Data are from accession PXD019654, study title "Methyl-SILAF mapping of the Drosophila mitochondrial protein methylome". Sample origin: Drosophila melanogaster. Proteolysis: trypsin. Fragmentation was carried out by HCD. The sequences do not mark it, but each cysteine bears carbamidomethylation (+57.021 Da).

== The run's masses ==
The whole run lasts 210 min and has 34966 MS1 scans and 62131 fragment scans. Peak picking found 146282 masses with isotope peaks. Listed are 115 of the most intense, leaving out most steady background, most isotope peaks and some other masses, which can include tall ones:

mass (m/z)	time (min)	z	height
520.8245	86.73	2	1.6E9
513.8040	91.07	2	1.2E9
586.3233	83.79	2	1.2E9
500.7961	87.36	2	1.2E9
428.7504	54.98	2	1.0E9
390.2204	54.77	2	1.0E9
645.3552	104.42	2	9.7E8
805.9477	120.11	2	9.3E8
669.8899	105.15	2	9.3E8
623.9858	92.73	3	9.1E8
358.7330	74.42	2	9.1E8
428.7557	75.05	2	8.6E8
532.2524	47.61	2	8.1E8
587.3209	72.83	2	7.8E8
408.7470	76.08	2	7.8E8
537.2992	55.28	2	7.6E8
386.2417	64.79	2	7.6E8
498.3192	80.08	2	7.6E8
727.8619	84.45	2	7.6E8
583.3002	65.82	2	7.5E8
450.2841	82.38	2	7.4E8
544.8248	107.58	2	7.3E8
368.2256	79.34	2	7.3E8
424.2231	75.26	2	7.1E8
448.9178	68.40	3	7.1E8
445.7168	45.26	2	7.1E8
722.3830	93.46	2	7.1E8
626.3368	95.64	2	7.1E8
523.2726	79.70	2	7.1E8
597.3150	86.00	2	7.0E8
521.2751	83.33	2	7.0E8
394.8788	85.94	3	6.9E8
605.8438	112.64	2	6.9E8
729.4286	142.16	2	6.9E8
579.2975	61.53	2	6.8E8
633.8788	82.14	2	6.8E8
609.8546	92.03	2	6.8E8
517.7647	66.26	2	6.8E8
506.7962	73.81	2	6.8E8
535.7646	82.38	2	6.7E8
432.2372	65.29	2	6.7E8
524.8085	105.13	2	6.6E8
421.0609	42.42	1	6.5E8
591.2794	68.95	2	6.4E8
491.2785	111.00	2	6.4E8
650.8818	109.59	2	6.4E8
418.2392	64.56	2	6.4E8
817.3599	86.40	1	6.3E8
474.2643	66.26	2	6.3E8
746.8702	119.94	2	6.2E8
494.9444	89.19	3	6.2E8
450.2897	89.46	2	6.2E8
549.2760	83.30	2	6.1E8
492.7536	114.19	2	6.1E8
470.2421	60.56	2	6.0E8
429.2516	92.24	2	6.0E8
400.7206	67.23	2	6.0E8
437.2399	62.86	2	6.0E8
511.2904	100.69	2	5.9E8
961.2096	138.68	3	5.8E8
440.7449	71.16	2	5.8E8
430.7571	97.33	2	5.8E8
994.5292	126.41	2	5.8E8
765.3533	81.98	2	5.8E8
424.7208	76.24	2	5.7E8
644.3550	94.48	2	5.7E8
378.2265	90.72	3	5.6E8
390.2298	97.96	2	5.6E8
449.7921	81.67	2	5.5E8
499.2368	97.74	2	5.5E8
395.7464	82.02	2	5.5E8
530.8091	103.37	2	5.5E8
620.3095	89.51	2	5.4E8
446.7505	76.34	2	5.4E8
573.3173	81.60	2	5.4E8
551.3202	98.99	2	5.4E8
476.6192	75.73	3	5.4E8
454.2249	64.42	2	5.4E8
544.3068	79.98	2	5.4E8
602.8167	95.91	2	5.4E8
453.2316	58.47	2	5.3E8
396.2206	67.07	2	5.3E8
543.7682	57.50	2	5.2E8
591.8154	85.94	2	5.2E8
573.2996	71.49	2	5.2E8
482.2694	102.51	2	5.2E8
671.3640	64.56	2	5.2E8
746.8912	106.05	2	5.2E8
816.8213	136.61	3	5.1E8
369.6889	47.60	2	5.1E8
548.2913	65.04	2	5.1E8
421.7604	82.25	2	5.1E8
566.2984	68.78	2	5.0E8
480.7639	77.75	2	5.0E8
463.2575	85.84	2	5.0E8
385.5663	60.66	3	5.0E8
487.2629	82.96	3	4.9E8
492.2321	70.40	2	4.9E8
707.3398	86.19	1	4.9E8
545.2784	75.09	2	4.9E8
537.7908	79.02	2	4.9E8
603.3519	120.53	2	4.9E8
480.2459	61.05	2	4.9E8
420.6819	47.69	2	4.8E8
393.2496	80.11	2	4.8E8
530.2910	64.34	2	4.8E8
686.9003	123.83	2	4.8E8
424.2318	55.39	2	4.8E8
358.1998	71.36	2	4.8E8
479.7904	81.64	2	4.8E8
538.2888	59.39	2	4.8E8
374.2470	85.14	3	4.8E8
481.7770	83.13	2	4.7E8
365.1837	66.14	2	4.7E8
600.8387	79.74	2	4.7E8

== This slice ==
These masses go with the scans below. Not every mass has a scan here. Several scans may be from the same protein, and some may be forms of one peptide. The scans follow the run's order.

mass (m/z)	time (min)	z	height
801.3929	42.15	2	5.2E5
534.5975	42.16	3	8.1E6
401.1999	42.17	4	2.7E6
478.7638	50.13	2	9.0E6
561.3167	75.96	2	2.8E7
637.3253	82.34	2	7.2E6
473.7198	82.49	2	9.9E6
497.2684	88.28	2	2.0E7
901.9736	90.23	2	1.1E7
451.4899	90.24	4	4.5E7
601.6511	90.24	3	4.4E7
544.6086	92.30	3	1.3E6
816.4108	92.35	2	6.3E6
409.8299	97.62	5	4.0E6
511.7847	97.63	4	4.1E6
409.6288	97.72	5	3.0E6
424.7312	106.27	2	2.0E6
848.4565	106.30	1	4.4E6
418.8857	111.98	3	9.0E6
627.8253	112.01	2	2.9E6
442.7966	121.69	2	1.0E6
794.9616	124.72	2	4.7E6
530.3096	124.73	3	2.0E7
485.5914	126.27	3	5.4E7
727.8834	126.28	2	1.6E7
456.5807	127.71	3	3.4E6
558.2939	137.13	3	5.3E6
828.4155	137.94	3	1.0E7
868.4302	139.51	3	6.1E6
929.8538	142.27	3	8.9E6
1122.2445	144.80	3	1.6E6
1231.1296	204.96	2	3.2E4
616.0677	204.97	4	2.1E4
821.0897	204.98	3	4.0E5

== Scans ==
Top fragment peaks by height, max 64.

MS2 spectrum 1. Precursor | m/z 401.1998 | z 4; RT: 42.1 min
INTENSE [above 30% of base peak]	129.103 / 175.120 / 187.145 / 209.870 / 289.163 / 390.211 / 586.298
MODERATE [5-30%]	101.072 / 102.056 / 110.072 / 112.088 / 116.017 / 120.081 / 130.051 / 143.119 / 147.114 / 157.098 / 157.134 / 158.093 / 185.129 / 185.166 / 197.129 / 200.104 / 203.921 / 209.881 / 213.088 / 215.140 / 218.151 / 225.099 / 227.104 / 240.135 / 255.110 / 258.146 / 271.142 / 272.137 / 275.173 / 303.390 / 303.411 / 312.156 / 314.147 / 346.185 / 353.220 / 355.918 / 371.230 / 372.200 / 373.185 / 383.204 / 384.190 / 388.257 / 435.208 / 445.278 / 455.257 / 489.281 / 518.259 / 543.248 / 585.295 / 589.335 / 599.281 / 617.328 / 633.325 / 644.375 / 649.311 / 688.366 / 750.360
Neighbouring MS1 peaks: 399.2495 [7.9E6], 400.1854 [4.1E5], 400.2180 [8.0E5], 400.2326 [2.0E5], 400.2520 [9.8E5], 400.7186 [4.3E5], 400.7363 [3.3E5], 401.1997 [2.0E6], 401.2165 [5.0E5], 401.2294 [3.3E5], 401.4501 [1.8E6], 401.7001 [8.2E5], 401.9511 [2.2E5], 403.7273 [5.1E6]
Peptide candidates:
* KELQESHTCVTNR [99%]
Protein: Pyruvate carboxylase (Pcb, Q0E9E2)
Annotation: [(101.072, "immonium Q"), (102.056, "immonium E"), (110.072, "immonium H"), (112.088, "immonium R-NH3"), (158.093, "y1-NH3"), (175.120, "y1"), (240.135, "b2-H2O"), (258.146, "b2"), (272.137, "y2-NH3"), (289.163, "y2"), (353.220, "b3-H2O"), (371.230, "b3"), (372.200, "y3-H2O"), (373.185, "y3-NH3"), (390.211, "y3"), (435.208, "y7-H2O^2"), (489.281, "y4"), (543.248, "y9-H2O^2"), (649.311, "y5"), (750.360, "y6")]

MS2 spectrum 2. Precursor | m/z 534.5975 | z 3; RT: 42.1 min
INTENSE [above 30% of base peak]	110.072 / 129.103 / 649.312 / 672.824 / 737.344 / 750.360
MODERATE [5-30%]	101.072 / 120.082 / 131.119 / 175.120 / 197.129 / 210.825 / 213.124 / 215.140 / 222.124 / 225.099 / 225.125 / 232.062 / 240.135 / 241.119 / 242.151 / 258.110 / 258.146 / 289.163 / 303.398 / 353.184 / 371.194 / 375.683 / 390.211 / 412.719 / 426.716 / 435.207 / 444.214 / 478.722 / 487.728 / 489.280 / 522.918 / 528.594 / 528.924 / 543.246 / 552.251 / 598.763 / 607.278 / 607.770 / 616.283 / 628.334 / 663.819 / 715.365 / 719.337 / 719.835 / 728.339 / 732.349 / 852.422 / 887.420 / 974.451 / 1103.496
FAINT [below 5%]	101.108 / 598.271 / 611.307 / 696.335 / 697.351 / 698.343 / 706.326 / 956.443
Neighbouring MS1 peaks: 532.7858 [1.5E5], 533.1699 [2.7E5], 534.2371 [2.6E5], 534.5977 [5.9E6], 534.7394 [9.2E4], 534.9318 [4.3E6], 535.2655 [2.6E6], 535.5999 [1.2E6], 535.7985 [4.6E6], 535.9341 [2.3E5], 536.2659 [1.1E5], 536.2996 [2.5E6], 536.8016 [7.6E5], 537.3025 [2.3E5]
Same neutral mass as scan 1, at another charge and at about the same time. The peaks in common include that scan's b2, y1, y2, y3, y4, y5 and y6.
Peptide candidates:
* KELQESHTCVTNR [99%]
Protein: Pyruvate carboxylase (Pcb, Q0E9E2)
Annotation: [(101.072, "immonium Q"), (101.108, "a1"), (110.072, "immonium H"), (175.120, "y1"), (225.099, "internal SH"), (240.135, "b2-H2O"), (241.119, "b2-NH3"), (242.151, "internal LQ"), (258.110, "internal QE"), (258.146, "b2"), (289.163, "y2"), (353.184, "internal ELQ-H2O"), (371.194, "internal ELQ"), (375.683, "y6^2"), (390.211, "y3"), (426.716, "b7^2"), (435.207, "y7-H2O^2"), (444.214, "y7^2"), (478.722, "y8-H2O^2"), (487.728, "y8^2"), (489.280, "y4"), (528.594, "precursor-H2O^3"), (528.924, "precursor-NH3^3"), (543.246, "y9-H2O^2"), (552.251, "y9^2"), (598.271, "b10-NH3^2"), (607.278, "y10-H2O^2"), (607.770, "y10-NH3^2"), (611.307, "b5-NH3"), (616.283, "y10^2"), (628.334, "b5"), (649.312, "y5"), (663.819, "y11-H2O^2"), (672.824, "y11^2"), (697.351, "b6-H2O"), (698.343, "b6-NH3"), (715.365, "b6"), (728.339, "y12-H2O^2"), (732.349, "y6-H2O"), (737.344, "y12^2"), (750.360, "y6"), (852.422, "b7"), (887.420, "y7"), (956.443, "y8-H2O"), (974.451, "y8"), (1103.496, "y9")]

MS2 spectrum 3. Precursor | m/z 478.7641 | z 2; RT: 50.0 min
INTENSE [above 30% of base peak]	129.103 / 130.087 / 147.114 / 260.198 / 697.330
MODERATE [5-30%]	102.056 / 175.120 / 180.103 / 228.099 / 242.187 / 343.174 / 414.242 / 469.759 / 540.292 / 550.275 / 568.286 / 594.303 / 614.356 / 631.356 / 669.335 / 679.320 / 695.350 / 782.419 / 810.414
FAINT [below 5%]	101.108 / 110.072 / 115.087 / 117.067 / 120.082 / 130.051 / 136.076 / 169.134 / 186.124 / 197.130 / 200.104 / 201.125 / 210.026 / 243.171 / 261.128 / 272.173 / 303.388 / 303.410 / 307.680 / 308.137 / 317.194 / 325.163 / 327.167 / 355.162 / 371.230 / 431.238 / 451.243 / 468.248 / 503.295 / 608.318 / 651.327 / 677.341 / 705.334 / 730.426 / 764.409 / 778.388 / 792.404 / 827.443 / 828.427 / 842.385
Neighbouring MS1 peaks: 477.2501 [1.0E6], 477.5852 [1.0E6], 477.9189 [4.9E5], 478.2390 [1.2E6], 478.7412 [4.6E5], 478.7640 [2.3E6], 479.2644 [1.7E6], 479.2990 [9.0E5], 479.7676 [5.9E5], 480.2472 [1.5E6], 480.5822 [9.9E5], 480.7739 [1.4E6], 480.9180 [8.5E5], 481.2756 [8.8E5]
Peptide candidates:
* EGRPGAELK [99%]
Protein: Pyruvate carboxylase (Pcb, Q0E9E2)
Annotation: [(101.108, "immonium K"), (102.056, "a1"), (129.103, "y1-H2O"), (130.087, "y1-NH3"), (147.114, "y1"), (242.187, "y2-H2O"), (243.171, "y2-NH3"), (260.198, "y2"), (307.680, "y6^2"), (325.163, "b3-H2O"), (343.174, "b3"), (355.162, "internal PGAE"), (371.230, "y3-H2O"), (414.242, "y8^2"), (468.248, "internal PGAEL"), (469.759, "precursor-H2O^2"), (540.292, "a6"), (550.275, "b6-H2O"), (568.286, "b6"), (614.356, "y6"), (669.335, "a7"), (679.320, "b7-H2O"), (697.330, "b7"), (782.419, "a8"), (792.404, "b8-H2O"), (810.414, "b8")]

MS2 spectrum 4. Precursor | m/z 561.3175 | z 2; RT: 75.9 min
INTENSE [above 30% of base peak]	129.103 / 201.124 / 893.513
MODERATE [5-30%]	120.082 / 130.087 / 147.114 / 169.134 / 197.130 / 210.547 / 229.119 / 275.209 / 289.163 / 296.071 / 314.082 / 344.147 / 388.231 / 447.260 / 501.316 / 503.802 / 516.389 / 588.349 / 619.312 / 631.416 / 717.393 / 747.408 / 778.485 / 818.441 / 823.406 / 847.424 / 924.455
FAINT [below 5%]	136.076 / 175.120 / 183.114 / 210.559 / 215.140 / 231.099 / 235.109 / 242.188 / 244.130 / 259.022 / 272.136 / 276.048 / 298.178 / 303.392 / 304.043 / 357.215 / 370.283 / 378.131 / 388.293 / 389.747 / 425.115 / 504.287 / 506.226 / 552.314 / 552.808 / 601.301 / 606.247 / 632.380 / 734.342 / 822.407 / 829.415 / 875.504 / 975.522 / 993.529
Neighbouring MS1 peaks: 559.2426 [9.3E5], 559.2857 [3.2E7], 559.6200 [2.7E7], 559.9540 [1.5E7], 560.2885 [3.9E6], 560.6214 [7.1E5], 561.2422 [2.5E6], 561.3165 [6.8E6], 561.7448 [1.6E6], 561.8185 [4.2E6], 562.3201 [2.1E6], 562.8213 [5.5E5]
Peptide candidates:
* DLDFDKLKK [99%]
Protein: Pyruvate carboxylase (Pcb, Q0E9E2)
Annotation: [(120.082, "immonium F"), (129.103, "y1-H2O"), (130.087, "y1-NH3"), (147.114, "y1"), (201.124, "a2"), (229.119, "b2"), (242.188, "internal KL"), (244.130, "internal DK"), (275.209, "y2"), (344.147, "b3"), (357.215, "internal DKL"), (370.283, "y3-H2O"), (378.131, "internal DFD"), (388.293, "y3"), (389.747, "y6^2"), (447.260, "y7^2"), (503.802, "y8^2"), (504.287, "internal FDKL"), (506.226, "internal DFDK"), (516.389, "y4"), (552.314, "precursor-H2O^2"), (552.808, "precursor-NH3^2"), (606.247, "b5"), (631.416, "y5"), (734.342, "b6"), (778.485, "y6"), (829.415, "b7-H2O"), (847.424, "b7"), (875.504, "y7-H2O"), (893.513, "y7"), (975.522, "b8")]

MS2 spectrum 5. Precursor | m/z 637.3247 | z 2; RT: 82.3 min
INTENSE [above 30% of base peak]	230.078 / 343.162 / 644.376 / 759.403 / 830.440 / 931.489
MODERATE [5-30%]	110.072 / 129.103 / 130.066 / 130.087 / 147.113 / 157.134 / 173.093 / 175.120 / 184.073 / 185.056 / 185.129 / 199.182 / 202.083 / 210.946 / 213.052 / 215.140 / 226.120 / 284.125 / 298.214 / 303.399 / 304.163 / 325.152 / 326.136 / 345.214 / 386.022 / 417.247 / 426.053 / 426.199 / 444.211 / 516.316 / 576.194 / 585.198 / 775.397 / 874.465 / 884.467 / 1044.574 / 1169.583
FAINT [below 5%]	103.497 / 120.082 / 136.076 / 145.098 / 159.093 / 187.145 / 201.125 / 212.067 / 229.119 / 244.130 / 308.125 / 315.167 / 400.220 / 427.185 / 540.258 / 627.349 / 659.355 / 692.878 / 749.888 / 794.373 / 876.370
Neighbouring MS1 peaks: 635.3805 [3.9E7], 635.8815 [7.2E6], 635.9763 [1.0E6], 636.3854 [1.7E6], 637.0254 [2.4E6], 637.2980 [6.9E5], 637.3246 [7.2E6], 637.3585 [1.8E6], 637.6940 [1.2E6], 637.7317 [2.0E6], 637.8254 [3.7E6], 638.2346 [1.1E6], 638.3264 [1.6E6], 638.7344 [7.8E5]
Peptide candidates:
* NDLTADQVLER [99%]
Protein: Pyruvate carboxylase (Pcb, Q0E9E2)
Annotation: [(145.098, "internal TA-CO"), (173.093, "internal TA"), (175.120, "y1"), (187.145, "internal LT-CO"), (201.125, "internal DL-CO"), (202.083, "a2"), (212.067, "b2-H2O"), (213.052, "b2-NH3"), (215.140, "internal LT"), (229.119, "internal DL"), (230.078, "b2"), (304.163, "y2"), (315.167, "a3"), (325.152, "b3-H2O"), (326.136, "b3-NH3"), (343.162, "b3"), (400.220, "y3-NH3"), (417.247, "y3"), (426.199, "b4-H2O"), (427.185, "b4-NH3"), (444.211, "b4"), (516.316, "y4"), (627.349, "y5-NH3"), (644.376, "y5"), (759.403, "y6"), (830.440, "y7"), (931.489, "y8"), (1044.574, "y9")]

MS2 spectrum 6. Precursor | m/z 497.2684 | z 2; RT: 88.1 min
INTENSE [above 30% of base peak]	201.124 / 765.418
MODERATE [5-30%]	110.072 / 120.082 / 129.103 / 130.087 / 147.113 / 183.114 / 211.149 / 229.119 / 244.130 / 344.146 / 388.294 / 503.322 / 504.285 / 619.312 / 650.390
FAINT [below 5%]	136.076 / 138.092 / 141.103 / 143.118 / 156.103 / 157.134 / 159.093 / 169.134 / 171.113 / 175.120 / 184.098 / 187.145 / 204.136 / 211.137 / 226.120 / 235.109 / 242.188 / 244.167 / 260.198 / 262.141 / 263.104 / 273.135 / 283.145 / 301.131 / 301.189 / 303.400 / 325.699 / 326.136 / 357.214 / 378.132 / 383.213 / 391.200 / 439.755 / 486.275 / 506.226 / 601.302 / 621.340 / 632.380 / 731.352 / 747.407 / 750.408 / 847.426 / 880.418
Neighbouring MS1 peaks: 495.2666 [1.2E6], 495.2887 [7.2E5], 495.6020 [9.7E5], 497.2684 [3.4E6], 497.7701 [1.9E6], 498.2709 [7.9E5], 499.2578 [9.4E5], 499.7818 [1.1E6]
Against scan 4, this peptide measures about 128.10 Da lighter. Recurring here: scan 4's b2, b3, b7 and y1. Moved by the same mass, divided by the ion's charge: scan 4's y3 to 260.198 (y2 here), y4 to 388.294 (y3 here), y5 to 503.322 (y4 here), y6 to 650.390 (y5 here), y6^2 to 325.699 (y5^2 here).
Peptide candidates:
* DLDFDKLK [99%]
Protein: Pyruvate carboxylase (Pcb, Q0E9E2)
Annotation: [(120.082, "immonium F"), (129.103, "y1-H2O"), (130.087, "y1-NH3"), (147.113, "y1"), (201.124, "a2"), (229.119, "b2"), (235.109, "internal DF-CO"), (242.188, "y2-H2O"), (244.130, "internal DK"), (260.198, "y2"), (263.104, "internal DF"), (325.699, "y5^2"), (326.136, "b3-H2O"), (344.146, "b3"), (357.214, "internal DKL"), (378.132, "internal DFD"), (383.213, "y6^2"), (388.294, "y3"), (391.200, "internal FDK"), (439.755, "y7^2"), (503.322, "y4"), (504.285, "internal FDKL"), (506.226, "internal DFDK"), (632.380, "y5-H2O"), (650.390, "y5"), (747.407, "y6-H2O"), (765.418, "y6"), (847.426, "b7")]

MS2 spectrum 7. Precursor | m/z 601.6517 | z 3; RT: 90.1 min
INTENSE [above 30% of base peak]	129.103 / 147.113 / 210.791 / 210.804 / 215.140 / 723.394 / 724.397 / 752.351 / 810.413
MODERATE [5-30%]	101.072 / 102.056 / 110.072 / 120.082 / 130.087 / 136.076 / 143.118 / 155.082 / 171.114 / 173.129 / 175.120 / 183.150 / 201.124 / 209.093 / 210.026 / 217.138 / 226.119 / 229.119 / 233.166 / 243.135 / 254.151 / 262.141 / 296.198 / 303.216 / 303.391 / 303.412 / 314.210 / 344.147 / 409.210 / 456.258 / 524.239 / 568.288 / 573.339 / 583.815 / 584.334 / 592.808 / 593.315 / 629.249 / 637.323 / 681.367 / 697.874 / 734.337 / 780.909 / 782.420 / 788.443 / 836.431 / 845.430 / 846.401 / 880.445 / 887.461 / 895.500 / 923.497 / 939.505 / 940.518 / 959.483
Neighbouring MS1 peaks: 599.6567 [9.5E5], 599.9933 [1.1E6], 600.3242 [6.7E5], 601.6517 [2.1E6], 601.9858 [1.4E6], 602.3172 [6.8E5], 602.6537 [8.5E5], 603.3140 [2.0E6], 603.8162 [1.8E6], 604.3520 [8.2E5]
Peptide candidates:
* IEGRPGAELKDLDFDK [99%]
Protein: Pyruvate carboxylase (Pcb, Q0E9E2)
Annotation: [(102.056, "immonium E"), (120.082, "immonium F"), (129.103, "y1-H2O"), (130.087, "y1-NH3"), (147.113, "y1"), (155.082, "internal PG"), (201.124, "internal DL-CO"), (215.140, "a2"), (226.119, "internal PGA"), (229.119, "internal DL"), (243.135, "b2"), (262.141, "y2"), (344.147, "internal DLD"), (409.210, "y3"), (456.258, "b4"), (524.239, "y4"), (583.815, "b11^2"), (637.323, "y5"), (681.367, "b7"), (697.874, "b13^2"), (734.337, "y6-H2O"), (752.351, "y6"), (780.909, "y14^2"), (782.420, "a8"), (810.413, "b8"), (836.431, "y15-H2O^2"), (845.430, "y15^2"), (880.445, "y7"), (895.500, "a9"), (923.497, "b9")]

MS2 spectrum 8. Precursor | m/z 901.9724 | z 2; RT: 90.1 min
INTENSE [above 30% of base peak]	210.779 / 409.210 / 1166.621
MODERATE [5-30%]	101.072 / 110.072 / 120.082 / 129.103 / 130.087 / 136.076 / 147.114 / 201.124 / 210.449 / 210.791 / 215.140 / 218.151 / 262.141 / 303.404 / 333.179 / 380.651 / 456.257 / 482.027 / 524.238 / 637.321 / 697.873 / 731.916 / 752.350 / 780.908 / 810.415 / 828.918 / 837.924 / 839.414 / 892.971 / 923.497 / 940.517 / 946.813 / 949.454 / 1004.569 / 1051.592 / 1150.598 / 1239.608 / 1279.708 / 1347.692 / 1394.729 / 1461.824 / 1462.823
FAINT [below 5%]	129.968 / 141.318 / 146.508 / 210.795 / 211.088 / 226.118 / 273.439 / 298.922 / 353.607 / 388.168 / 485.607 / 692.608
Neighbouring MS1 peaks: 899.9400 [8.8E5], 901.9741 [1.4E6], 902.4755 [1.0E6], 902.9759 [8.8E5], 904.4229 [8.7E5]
Same neutral mass as scan 7, in a different charge state and at about the same time. Shared peaks include that scan's b13^2, y1, y2, y3, y4, y5, y6 and y14^2.
Peptide candidates:
* IEGRPGAELKDLDFDK [99%]
Protein: Pyruvate carboxylase (Pcb, Q0E9E2)
Annotation: [(120.082, "immonium F"), (129.103, "y1-H2O"), (130.087, "y1-NH3"), (147.114, "y1"), (215.140, "a2"), (226.118, "internal PGA"), (262.141, "y2"), (409.210, "y3"), (456.257, "b4"), (524.238, "y4"), (637.321, "y5"), (697.873, "b13^2"), (752.350, "y6"), (780.908, "y14^2"), (810.415, "b8"), (828.918, "b15^2"), (892.971, "precursor-H2O^2"), (923.497, "b9"), (1051.592, "b10"), (1166.621, "b11"), (1279.708, "b12"), (1347.692, "y12"), (1394.729, "b13")]

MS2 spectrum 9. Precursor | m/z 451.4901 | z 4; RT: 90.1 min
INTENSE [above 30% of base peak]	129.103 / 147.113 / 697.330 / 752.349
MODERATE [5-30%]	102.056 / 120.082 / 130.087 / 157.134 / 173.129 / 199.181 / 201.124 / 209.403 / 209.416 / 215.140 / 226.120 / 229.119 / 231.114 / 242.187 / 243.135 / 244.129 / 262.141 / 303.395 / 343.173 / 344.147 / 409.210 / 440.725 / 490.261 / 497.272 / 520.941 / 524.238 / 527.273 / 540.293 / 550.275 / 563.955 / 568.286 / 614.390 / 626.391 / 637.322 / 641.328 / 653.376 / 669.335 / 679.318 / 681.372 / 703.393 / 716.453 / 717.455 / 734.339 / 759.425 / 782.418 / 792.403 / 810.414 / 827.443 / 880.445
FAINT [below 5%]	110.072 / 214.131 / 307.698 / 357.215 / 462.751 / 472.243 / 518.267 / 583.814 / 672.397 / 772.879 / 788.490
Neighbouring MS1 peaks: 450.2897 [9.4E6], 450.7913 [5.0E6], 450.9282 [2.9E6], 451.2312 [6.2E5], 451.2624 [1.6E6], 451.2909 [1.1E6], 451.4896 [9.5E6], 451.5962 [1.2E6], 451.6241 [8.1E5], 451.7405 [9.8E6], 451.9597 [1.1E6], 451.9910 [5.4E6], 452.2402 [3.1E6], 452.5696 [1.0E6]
Same neutral mass as scan 8, in a different charge state and at about the same time. The peaks in common include scan 8's b8, y1, y2, y3, y4, y5 and y6.
Peptide candidates:
* IEGRPGAELKDLDFDK [99%]
Protein: Pyruvate carboxylase (Pcb, Q0E9E2)
Annotation: [(102.056, "immonium E"), (120.082, "immonium F"), (129.103, "y1-H2O"), (130.087, "y1-NH3"), (147.113, "y1"), (201.124, "internal DL-CO"), (214.131, "internal GR"), (215.140, "a2"), (226.120, "internal PGA"), (229.119, "internal DL"), (242.187, "internal LK"), (243.135, "b2"), (244.129, "y2-H2O"), (262.141, "y2"), (343.173, "internal EGR"), (344.147, "internal DLD"), (357.215, "internal LKD"), (409.210, "y3"), (440.725, "y7^2"), (472.243, "internal KDLD"), (497.272, "y8^2"), (520.941, "y14^3"), (524.238, "y4"), (563.955, "y15^3"), (583.814, "b11^2"), (637.322, "y5"), (653.376, "a7"), (681.372, "b7"), (734.339, "y6-H2O"), (752.349, "y6"), (782.418, "a8"), (792.403, "b8-H2O"), (810.414, "b8"), (880.445, "y7")]

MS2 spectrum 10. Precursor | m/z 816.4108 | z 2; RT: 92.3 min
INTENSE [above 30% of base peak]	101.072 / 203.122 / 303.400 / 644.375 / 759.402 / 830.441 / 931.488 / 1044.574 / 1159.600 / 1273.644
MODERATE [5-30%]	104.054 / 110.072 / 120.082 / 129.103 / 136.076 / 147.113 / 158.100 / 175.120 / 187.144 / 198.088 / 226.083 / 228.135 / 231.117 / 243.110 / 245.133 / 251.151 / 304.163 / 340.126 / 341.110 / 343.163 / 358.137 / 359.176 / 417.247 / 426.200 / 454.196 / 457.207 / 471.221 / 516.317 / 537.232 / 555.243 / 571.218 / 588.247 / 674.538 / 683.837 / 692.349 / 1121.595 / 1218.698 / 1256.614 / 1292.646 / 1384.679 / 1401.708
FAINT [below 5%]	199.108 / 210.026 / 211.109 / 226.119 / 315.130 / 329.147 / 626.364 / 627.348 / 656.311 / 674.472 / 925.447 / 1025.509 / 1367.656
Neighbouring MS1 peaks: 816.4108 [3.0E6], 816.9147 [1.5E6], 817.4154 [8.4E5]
Against scan 5, this peptide measures about 358.17 Da heavier. The peaks in common include that scan's y2, y3, y4, y5, y6, y7, y8 and y9. Moved by the same mass: scan 5's b2 to 588.247 (b5 here).
Peptide candidates:
* MVQNDLTADQVLER [99%]
Protein: Pyruvate carboxylase (Pcb, Q0E9E2)
Annotation: [(101.072, "immonium Q"), (104.054, "immonium M"), (175.120, "y1"), (203.122, "a2"), (228.135, "internal VQ"), (231.117, "b2"), (243.110, "internal QN"), (304.163, "y2"), (315.130, "internal ADQ"), (343.163, "internal NDL"), (358.137, "internal QND"), (359.176, "b3"), (417.247, "y3"), (457.207, "internal VQND"), (471.221, "internal QNDL"), (516.317, "y4"), (571.218, "b5-NH3"), (588.247, "b5"), (626.364, "y5-H2O"), (627.348, "y5-NH3"), (644.375, "y5"), (692.349, "y12-H2O^2"), (759.402, "y6"), (830.441, "y7"), (931.488, "y8"), (1044.574, "y9"), (1159.600, "y10"), (1256.614, "y11-NH3"), (1273.644, "y11"), (1384.679, "y12-NH3"), (1401.708, "y12")]

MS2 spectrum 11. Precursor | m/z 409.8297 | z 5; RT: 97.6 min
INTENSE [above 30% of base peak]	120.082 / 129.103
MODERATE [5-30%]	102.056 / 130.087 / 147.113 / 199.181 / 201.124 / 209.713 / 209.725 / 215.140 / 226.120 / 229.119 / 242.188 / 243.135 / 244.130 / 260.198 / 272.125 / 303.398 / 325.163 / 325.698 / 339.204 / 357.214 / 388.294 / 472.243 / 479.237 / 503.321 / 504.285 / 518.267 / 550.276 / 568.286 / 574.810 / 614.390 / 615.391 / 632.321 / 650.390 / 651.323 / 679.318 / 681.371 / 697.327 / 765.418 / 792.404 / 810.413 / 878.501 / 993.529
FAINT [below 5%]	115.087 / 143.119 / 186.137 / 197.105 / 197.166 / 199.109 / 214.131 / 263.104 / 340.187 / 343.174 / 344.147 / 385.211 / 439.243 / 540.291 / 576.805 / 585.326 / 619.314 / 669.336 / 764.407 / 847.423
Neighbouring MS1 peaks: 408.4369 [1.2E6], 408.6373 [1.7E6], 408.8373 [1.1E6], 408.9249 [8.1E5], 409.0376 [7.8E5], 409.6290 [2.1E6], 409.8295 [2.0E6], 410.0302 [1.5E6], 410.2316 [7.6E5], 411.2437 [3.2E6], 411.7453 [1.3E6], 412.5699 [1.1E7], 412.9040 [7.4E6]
Peptide candidates:
* IEGRPGAELKDLDFDKLK selected as M+1 [99%]
Protein: Pyruvate carboxylase (Pcb, Q0E9E2)
Annotation: [(102.056, "immonium E"), (120.082, "immonium F"), (129.103, "y1-H2O"), (130.087, "y1-NH3"), (147.113, "y1"), (186.137, "y3-NH3^2"), (215.140, "a2"), (226.120, "internal PGA"), (242.188, "y2-H2O"), (243.135, "b2"), (260.198, "y2"), (325.163, "internal EGR-H2O"), (325.698, "y5^2"), (343.174, "internal EGR"), (344.147, "internal DLD"), (357.214, "internal LKD"), (388.294, "y3"), (472.243, "internal KDLD"), (503.321, "y4"), (504.285, "internal FDKL"), (574.810, "b11-H2O^2"), (650.390, "y5"), (681.371, "b7"), (765.418, "y6"), (792.404, "b8-H2O"), (810.413, "b8"), (878.501, "y7"), (993.529, "y8")]

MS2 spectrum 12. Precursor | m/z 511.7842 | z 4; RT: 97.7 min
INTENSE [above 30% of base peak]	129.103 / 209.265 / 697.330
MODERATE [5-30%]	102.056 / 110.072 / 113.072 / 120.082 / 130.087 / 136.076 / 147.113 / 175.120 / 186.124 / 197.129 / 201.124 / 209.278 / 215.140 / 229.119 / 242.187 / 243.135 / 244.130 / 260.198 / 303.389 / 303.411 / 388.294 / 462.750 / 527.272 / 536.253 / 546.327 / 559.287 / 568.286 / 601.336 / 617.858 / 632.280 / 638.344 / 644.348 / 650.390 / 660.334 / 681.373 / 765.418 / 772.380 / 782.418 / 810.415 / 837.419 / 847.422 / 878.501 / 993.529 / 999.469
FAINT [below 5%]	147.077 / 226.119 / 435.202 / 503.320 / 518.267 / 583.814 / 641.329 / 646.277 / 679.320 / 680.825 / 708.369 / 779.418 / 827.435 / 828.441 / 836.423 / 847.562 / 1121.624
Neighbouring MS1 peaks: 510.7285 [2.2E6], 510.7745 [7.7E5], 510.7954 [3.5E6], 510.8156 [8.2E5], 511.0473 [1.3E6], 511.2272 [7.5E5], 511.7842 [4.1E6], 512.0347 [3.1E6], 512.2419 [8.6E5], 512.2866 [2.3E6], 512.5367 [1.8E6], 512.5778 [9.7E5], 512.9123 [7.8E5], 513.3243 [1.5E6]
Relative to scan 7, this peptide measures about 241.17 Da heavier. Recurring here: that scan's b2, b7, b8, b11^2 and y1. Shifted by that mass: scan 7's y2 to 503.320 (y4 here), y3 to 650.390 (y5 here), y4 to 765.418 (y6 here), y5 to 878.501 (y7 here), y6 to 993.529 (y8 here).
Peptide candidates:
* IEGRPGAELKDLDFDKLK [99%]
Protein: Pyruvate carboxylase (Pcb, Q0E9E2)
Annotation: [(102.056, "immonium E"), (120.082, "immonium F"), (129.103, "y1-H2O"), (130.087, "y1-NH3"), (147.113, "y1"), (215.140, "a2"), (226.119, "internal PGA"), (242.187, "y2-H2O"), (243.135, "b2"), (260.198, "y2"), (388.294, "y3"), (503.320, "y4"), (583.814, "b11^2"), (601.336, "y16^3"), (617.858, "y10^2"), (644.348, "y17^3"), (650.390, "y5"), (681.373, "b7"), (765.418, "y6"), (782.418, "a8"), (810.415, "b8"), (878.501, "y7"), (993.529, "y8"), (1121.624, "y9")]

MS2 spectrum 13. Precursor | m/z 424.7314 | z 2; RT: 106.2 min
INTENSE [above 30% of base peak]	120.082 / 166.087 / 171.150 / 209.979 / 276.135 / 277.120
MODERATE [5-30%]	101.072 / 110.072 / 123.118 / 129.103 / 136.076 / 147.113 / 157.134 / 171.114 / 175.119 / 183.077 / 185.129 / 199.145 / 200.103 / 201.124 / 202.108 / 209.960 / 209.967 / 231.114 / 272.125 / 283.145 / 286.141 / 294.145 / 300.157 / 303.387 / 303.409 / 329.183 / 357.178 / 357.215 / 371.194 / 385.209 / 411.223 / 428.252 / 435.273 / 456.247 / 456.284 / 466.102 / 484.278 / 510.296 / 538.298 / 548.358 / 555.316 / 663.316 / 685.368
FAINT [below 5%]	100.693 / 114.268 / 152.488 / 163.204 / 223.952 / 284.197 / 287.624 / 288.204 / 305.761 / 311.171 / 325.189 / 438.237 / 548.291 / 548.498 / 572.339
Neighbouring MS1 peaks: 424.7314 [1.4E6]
Peptide candidates:
* VVGDLAQF [98%]
Protein: Pyruvate carboxylase (Pcb, Q0E9E2)
Annotation: [(101.072, "immonium Q"), (120.082, "immonium F"), (166.087, "y1"), (171.150, "a2"), (199.145, "b2"), (272.125, "internal VGD"), (276.135, "y2-H2O"), (277.120, "y2-NH3"), (286.141, "internal GDL"), (294.145, "y2"), (300.157, "internal DLA"), (357.178, "internal GDLA"), (371.194, "b4"), (385.209, "internal VGDL"), (456.284, "a5"), (484.278, "b5"), (555.316, "b6")]

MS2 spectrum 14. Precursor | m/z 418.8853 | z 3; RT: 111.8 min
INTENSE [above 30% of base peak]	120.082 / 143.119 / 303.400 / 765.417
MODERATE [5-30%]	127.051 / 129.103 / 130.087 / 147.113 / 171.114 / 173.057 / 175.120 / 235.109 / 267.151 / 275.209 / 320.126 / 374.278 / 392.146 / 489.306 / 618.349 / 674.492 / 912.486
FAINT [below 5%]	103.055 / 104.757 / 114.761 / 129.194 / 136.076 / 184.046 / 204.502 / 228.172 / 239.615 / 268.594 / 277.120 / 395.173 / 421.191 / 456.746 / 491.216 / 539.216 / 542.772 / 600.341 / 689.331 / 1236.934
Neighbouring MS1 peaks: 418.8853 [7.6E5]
Peptide candidates:
* GLGDFFEDVKK [99%]
Protein: Pyruvate carboxylase (Pcb, Q0E9E2)
Annotation: [(120.082, "immonium F"), (129.103, "y1-H2O"), (130.087, "y1-NH3"), (143.119, "a2"), (147.113, "y1"), (171.114, "b2"), (173.057, "internal GD"), (228.172, "internal VK"), (275.209, "y2"), (277.120, "internal FE"), (320.126, "internal GDF"), (374.278, "y3"), (392.146, "internal FED"), (456.746, "y7^2"), (489.306, "y4"), (491.216, "internal FEDV"), (539.216, "internal DFFE"), (542.772, "y9^2"), (600.341, "y5-H2O"), (618.349, "y5"), (765.417, "y6"), (912.486, "y7")]

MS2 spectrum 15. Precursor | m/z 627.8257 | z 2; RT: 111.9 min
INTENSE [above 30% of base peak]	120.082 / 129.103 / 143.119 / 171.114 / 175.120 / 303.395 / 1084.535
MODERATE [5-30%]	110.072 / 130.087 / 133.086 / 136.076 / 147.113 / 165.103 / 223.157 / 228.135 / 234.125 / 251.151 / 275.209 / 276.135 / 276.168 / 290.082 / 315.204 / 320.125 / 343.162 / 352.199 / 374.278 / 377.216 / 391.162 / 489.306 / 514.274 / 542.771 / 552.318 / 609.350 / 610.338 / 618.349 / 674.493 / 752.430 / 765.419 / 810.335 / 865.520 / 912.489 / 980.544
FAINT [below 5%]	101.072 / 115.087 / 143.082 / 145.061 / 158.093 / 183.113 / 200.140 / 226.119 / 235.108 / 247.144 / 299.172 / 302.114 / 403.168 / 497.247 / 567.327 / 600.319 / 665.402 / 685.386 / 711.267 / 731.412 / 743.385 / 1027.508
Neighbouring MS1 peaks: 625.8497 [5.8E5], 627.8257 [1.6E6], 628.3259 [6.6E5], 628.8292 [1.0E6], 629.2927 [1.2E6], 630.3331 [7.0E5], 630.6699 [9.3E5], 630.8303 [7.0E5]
The same neutral mass as scan 14, in a different charge state and at about the same time. Recurring here: that scan's y1, y2, y3, y4, y5, y6, y7 and y9^2.
Peptide candidates:
* GLGDFFEDVKK [99%]
Protein: Pyruvate carboxylase (Pcb, Q0E9E2)
Annotation: [(120.082, "immonium F"), (129.103, "y1-H2O"), (130.087, "y1-NH3"), (143.119, "a2"), (147.113, "y1"), (171.114, "b2"), (200.140, "a3"), (228.135, "b3"), (275.209, "y2"), (320.125, "internal GDF"), (343.162, "b4"), (374.278, "y3"), (489.306, "y4"), (542.771, "y9^2"), (618.349, "y5"), (765.419, "y6"), (912.489, "y7"), (1027.508, "y8"), (1084.535, "y9")]

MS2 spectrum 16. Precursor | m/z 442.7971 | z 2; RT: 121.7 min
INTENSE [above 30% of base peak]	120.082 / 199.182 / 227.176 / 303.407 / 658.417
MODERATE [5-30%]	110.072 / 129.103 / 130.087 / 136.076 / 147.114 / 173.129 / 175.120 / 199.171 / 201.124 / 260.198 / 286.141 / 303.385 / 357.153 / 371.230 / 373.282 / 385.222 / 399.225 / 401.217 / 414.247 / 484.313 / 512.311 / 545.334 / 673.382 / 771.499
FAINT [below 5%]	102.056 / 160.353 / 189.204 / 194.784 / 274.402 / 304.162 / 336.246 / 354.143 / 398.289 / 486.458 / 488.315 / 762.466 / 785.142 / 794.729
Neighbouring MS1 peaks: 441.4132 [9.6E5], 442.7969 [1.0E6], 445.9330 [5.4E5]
Peptide candidates:
* LLLGDIIK [99%]
Protein: Pyruvate carboxylase (Pcb, Q0E9E2)
Annotation: [(129.103, "y1-H2O"), (130.087, "y1-NH3"), (147.114, "y1"), (199.182, "a2"), (227.176, "b2"), (260.198, "y2"), (286.141, "internal LGD"), (373.282, "y3"), (399.225, "internal LLGD"), (484.313, "a5"), (488.315, "y4"), (512.311, "b5"), (545.334, "y5"), (658.417, "y6"), (771.499, "y7")]

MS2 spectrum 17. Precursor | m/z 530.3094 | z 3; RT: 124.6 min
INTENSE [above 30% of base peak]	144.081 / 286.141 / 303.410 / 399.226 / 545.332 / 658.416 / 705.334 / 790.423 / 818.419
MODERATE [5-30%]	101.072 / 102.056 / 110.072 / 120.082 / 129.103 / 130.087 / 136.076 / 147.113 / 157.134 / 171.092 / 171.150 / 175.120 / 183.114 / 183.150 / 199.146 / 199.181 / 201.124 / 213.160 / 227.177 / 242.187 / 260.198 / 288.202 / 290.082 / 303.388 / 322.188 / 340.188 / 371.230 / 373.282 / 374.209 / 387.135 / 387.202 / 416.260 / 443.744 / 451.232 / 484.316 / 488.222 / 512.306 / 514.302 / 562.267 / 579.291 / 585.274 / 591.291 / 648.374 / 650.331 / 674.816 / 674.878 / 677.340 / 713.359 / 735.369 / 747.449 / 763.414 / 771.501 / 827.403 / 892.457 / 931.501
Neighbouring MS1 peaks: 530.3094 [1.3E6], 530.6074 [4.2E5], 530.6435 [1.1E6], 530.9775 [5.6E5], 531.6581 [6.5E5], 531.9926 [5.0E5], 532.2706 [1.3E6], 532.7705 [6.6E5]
Compared with scan 16, the neutral mass is about 704.33 Da heavier. Shared peaks include scan 16's y1, y2, y3, y5, y6 and y7. Moved by the same mass: scan 16's b2 to 931.501 (b8 here).
Peptide candidates:
* AYREANLLLGDIIK [99%]
Protein: Pyruvate carboxylase (Pcb, Q0E9E2)
Annotation: [(102.056, "immonium E"), (129.103, "y1-H2O"), (130.087, "y1-NH3"), (136.076, "immonium Y"), (147.113, "y1"), (242.187, "y2-H2O"), (260.198, "y2"), (286.141, "internal LGD"), (373.282, "y3"), (399.226, "internal LLGD"), (545.332, "y5"), (591.291, "b5"), (658.416, "y6"), (677.340, "a6"), (705.334, "b6"), (771.501, "y7"), (790.423, "a7"), (818.419, "b7"), (931.501, "b8")]

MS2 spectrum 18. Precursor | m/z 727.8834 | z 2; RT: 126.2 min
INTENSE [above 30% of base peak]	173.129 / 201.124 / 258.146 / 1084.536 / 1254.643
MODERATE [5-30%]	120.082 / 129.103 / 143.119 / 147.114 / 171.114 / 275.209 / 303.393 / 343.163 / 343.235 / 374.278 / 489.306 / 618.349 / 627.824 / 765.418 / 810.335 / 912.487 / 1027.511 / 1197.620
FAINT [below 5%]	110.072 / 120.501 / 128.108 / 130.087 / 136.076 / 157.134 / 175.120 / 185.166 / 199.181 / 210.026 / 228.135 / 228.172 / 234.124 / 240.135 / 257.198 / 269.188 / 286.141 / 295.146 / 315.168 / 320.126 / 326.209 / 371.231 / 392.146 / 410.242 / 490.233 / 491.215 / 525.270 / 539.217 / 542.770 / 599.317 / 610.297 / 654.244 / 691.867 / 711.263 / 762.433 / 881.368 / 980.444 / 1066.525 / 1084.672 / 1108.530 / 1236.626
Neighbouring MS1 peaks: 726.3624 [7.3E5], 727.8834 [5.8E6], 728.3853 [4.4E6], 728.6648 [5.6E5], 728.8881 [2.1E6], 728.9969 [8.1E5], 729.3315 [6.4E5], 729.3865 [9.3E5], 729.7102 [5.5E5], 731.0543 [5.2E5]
Relative to scan 15, this peptide measures about 200.12 Da heavier. Recurring here: scan 15's y3, y4, y5, y6, y7, y8, y9 and y9^2. Shifted by that mass: that scan's b2 to 371.231 (b4 here).
Peptide candidates:
* SLGLGDFFEDVKK [99%]
Protein: Pyruvate carboxylase (Pcb, Q0E9E2)
Annotation: [(120.082, "immonium F"), (129.103, "y1-H2O"), (130.087, "y1-NH3"), (143.119, "internal LG-CO"), (147.114, "y1"), (171.114, "internal LG"), (173.129, "a2"), (201.124, "b2"), (228.135, "internal GLG"), (228.172, "internal VK"), (240.135, "b3-H2O"), (257.198, "y2-H2O"), (258.146, "b3"), (275.209, "y2"), (286.141, "internal LGD"), (295.146, "internal FF"), (320.126, "internal GDF"), (343.163, "internal GLGD"), (343.235, "a4"), (371.231, "b4"), (374.278, "y3"), (392.146, "internal FED"), (410.242, "b5-H2O"), (489.306, "y4"), (491.215, "internal FEDV"), (525.270, "b6-H2O"), (539.217, "internal DFFE"), (542.770, "y9^2"), (599.317, "y10^2"), (618.349, "y5"), (627.824, "y11^2"), (765.418, "y6"), (912.487, "y7"), (1027.511, "y8"), (1066.525, "y9-H2O"), (1084.536, "y9"), (1197.620, "y10"), (1236.626, "y11-H2O"), (1254.643, "y11")]

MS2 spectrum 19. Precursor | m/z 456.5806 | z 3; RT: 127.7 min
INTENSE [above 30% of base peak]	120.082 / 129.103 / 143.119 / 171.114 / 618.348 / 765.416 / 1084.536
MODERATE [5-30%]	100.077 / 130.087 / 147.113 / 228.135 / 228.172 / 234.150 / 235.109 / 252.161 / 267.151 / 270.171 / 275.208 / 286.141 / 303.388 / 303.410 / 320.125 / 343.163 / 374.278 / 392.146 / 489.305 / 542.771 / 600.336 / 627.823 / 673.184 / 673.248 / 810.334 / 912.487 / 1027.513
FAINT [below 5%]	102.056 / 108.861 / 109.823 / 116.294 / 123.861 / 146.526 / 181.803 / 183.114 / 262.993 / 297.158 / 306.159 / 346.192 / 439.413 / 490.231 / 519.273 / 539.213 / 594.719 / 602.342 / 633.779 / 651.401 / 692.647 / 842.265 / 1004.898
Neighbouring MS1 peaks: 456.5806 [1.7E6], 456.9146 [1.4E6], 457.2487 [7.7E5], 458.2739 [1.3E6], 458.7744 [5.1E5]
Compared with scan 18, this peptide measures about 87.03 Da lighter. Recurring here: scan 18's y4, y5, y6, y7, y8, y9, y9^2 and y11^2. Moved by the same mass: scan 18's b3 to 171.114 (b2 here).
Peptide candidates:
* LGLGDFFEDVKK [99%]
Protein: Pyruvate carboxylase (Pcb, Q0E9E2)
Annotation: [(102.056, "immonium E"), (120.082, "immonium F"), (129.103, "y1-H2O"), (130.087, "y1-NH3"), (143.119, "a2"), (147.113, "y1"), (171.114, "b2"), (228.135, "internal GLG"), (228.172, "internal VK"), (275.208, "y2"), (286.141, "internal LGD"), (320.125, "internal GDF"), (343.163, "internal GLGD"), (374.278, "y3"), (392.146, "internal FED"), (489.305, "y4"), (539.213, "internal DFFE"), (542.771, "y9^2"), (600.336, "y5-H2O"), (618.348, "y5"), (627.823, "y11^2"), (765.416, "y6"), (912.487, "y7"), (1027.513, "y8"), (1084.536, "y9")]

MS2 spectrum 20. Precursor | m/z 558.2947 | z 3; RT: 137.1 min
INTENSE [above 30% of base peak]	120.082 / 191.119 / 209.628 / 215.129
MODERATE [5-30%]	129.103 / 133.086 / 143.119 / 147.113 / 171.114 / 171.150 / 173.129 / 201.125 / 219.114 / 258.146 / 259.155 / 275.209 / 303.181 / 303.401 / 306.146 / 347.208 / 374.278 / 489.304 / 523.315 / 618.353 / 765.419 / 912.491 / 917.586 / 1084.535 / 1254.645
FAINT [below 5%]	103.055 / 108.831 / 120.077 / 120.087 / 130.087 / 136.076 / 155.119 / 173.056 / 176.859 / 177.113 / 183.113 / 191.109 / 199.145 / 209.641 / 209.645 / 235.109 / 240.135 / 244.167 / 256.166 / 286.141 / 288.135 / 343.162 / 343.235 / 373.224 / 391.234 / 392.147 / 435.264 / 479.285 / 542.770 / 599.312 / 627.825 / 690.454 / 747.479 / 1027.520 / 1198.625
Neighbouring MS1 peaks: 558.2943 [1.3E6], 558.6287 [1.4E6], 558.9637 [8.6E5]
Relative to scan 18, the neutral mass is about 218.11 Da heavier. The peaks in common include that scan's y6, y7, y8, y9, y9^2, y10^2, y11 and y11^2.
Peptide candidates:
* AFSLGLGDFFEDVKK [99%]
Protein: Pyruvate carboxylase (Pcb, Q0E9E2)
Annotation: [(120.082, "immonium F"), (129.103, "y1-H2O"), (130.087, "y1-NH3"), (143.119, "internal LG-CO"), (147.113, "y1"), (171.114, "internal LG"), (173.056, "internal GD"), (173.129, "internal SL-CO"), (183.113, "internal SL-H2O"), (191.119, "a2"), (201.125, "internal SL"), (219.114, "b2"), (235.109, "internal FS"), (240.135, "internal SLG-H2O"), (258.146, "internal SLG"), (275.209, "y2"), (286.141, "internal LGD"), (288.135, "b3-H2O"), (306.146, "b3"), (343.162, "internal GLGD"), (374.278, "y3"), (392.147, "internal FED"), (489.304, "y4"), (542.770, "y9^2"), (599.312, "y10^2"), (618.353, "y5"), (627.825, "y11^2"), (765.419, "y6"), (912.491, "y7"), (1027.520, "y8"), (1084.535, "y9"), (1254.645, "y11")]

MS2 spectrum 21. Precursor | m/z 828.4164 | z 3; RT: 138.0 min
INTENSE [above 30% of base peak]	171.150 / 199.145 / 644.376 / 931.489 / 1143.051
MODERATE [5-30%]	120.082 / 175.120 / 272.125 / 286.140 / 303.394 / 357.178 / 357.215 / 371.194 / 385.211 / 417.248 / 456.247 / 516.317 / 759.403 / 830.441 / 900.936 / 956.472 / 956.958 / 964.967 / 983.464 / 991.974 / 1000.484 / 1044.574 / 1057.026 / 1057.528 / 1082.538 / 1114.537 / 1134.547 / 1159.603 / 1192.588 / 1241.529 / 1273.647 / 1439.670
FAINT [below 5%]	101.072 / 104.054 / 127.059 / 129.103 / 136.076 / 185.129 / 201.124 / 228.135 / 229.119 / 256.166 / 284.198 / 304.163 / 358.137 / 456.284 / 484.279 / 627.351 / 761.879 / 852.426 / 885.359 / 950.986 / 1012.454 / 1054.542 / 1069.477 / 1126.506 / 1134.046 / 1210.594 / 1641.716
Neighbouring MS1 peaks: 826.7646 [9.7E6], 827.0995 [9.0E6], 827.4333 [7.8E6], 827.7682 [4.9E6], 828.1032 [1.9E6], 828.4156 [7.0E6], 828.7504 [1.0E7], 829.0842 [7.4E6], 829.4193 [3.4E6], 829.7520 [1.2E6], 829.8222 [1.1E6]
Peptide candidates: unknown

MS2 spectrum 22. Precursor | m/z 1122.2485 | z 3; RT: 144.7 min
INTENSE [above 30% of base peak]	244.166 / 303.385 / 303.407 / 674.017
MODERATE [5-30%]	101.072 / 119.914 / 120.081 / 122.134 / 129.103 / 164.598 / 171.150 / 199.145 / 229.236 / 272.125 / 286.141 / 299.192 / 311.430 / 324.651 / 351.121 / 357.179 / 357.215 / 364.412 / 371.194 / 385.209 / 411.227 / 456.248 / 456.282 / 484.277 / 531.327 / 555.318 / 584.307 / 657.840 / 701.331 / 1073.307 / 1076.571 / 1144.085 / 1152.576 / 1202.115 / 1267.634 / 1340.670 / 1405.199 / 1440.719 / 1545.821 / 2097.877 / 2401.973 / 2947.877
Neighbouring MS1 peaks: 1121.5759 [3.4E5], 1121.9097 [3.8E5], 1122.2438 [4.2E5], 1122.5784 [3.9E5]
Peptide candidates:
* VVGDLAQFMVQN[+0.9840]DLTADQVLERAEELSFPK selected as M+1 [65%]
* VVGDLAQFMVQ[+0.9840]NDLTADQVLERAEELSFPK selected as M+1 [20%]
Protein: Pyruvate carboxylase (Pcb, Q0E9E2)
Annotation for the leading candidate: [(101.072, "immonium Q"), (120.081, "immonium F"), (129.103, "y1-H2O"), (171.150, "a2"), (199.145, "b2"), (244.166, "y2"), (272.125, "internal VGD"), (286.141, "internal GDL"), (357.179, "internal GDLA"), (371.194, "b4"), (385.209, "internal VGDL"), (456.248, "internal DQVL"), (456.282, "a5"), (484.277, "b5"), (555.318, "b6"), (1076.571, "y9"), (1152.576, "y20^2"), (1202.115, "y21^2"), (1267.634, "y22^2"), (1405.199, "y24^2"), (1440.719, "y25^2"), (1545.821, "y13")]

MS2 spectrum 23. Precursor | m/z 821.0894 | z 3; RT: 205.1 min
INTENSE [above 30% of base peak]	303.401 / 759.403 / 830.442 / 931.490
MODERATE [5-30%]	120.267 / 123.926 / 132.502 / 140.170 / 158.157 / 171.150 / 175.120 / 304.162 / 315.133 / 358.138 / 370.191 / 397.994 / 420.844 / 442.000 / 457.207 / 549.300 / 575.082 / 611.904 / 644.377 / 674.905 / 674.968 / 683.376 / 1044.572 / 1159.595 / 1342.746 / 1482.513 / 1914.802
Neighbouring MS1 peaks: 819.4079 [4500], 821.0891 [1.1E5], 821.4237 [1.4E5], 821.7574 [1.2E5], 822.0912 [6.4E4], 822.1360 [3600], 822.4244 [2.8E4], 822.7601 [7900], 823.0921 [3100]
Against scan 10, this peptide measures about 829.44 Da heavier. The peaks in common include that scan's y1, y2, y5, y6, y8, y9 and y10.
Peptide candidates:
* VVGDLAQFMVQNDLTADQVLER [90%]
Protein: Pyruvate carboxylase (Pcb, Q0E9E2)
Annotation: [(171.150, "a2"), (175.120, "y1"), (304.162, "y2"), (315.133, "internal ADQ"), (358.138, "internal QND"), (457.207, "internal VQND"), (644.377, "y5"), (683.376, "b7"), (759.403, "y6"), (830.442, "b8"), (931.490, "y8"), (1044.572, "y9"), (1159.595, "y10")]

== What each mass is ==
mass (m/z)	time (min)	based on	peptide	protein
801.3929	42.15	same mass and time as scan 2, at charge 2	KELQESHTCVTNR	Pcb
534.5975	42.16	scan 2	KELQESHTCVTNR	Pcb
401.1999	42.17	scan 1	KELQESHTCVTNR	Pcb
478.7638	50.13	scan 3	EGRPGAELK	Pcb
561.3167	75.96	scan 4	DLDFDKLKK	Pcb
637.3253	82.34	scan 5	NDLTADQVLER	Pcb
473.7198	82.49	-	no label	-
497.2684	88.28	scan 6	DLDFDKLK	Pcb
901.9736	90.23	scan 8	IEGRPGAELKDLDFDK	Pcb
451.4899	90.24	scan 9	IEGRPGAELKDLDFDK	Pcb
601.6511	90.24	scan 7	IEGRPGAELKDLDFDK	Pcb
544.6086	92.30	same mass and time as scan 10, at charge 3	MVQNDLTADQVLER	Pcb
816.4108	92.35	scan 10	MVQNDLTADQVLER	Pcb
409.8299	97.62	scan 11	IEGRPGAELKDLDFDKLK selected as M+1	Pcb
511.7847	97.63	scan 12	IEGRPGAELKDLDFDKLK	Pcb
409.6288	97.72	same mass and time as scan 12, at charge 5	IEGRPGAELKDLDFDKLK	Pcb
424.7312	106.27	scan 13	VVGDLAQF	Pcb
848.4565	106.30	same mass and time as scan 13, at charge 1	VVGDLAQF	Pcb
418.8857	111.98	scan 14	GLGDFFEDVKK	Pcb
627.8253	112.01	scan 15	GLGDFFEDVKK	Pcb
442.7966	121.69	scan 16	LLLGDIIK	Pcb
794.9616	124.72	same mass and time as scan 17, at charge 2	AYREANLLLGDIIK	Pcb
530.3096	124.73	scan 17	AYREANLLLGDIIK	Pcb
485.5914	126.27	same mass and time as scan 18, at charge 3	SLGLGDFFEDVKK	Pcb
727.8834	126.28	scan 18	SLGLGDFFEDVKK	Pcb
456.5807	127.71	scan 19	LGLGDFFEDVKK	Pcb
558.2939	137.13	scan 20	AFSLGLGDFFEDVKK	Pcb
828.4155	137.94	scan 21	no label	-
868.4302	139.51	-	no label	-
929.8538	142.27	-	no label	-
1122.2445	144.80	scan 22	VVGDLAQFMVQN[+0.9840]DLTADQVLERAEELSFPK selected as M+1 (uncertain)	Pcb
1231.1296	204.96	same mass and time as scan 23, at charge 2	VVGDLAQFMVQNDLTADQVLER	Pcb
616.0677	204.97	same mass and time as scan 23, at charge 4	VVGDLAQFMVQNDLTADQVLER	Pcb
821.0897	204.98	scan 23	VVGDLAQFMVQNDLTADQVLER	Pcb

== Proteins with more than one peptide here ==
- Scans 1, 2, 3, 4, 5, 6, 7, 8, 9, 10, 11, 12, 13, 14, 15, 16, 17, 18, 19, 20, 22 and 23: 17 peptides of Pyruvate carboxylase (Pcb, Q0E9E2). These scans cover residues 897-925, 932-961 and 993-1023 of its 1197 residues.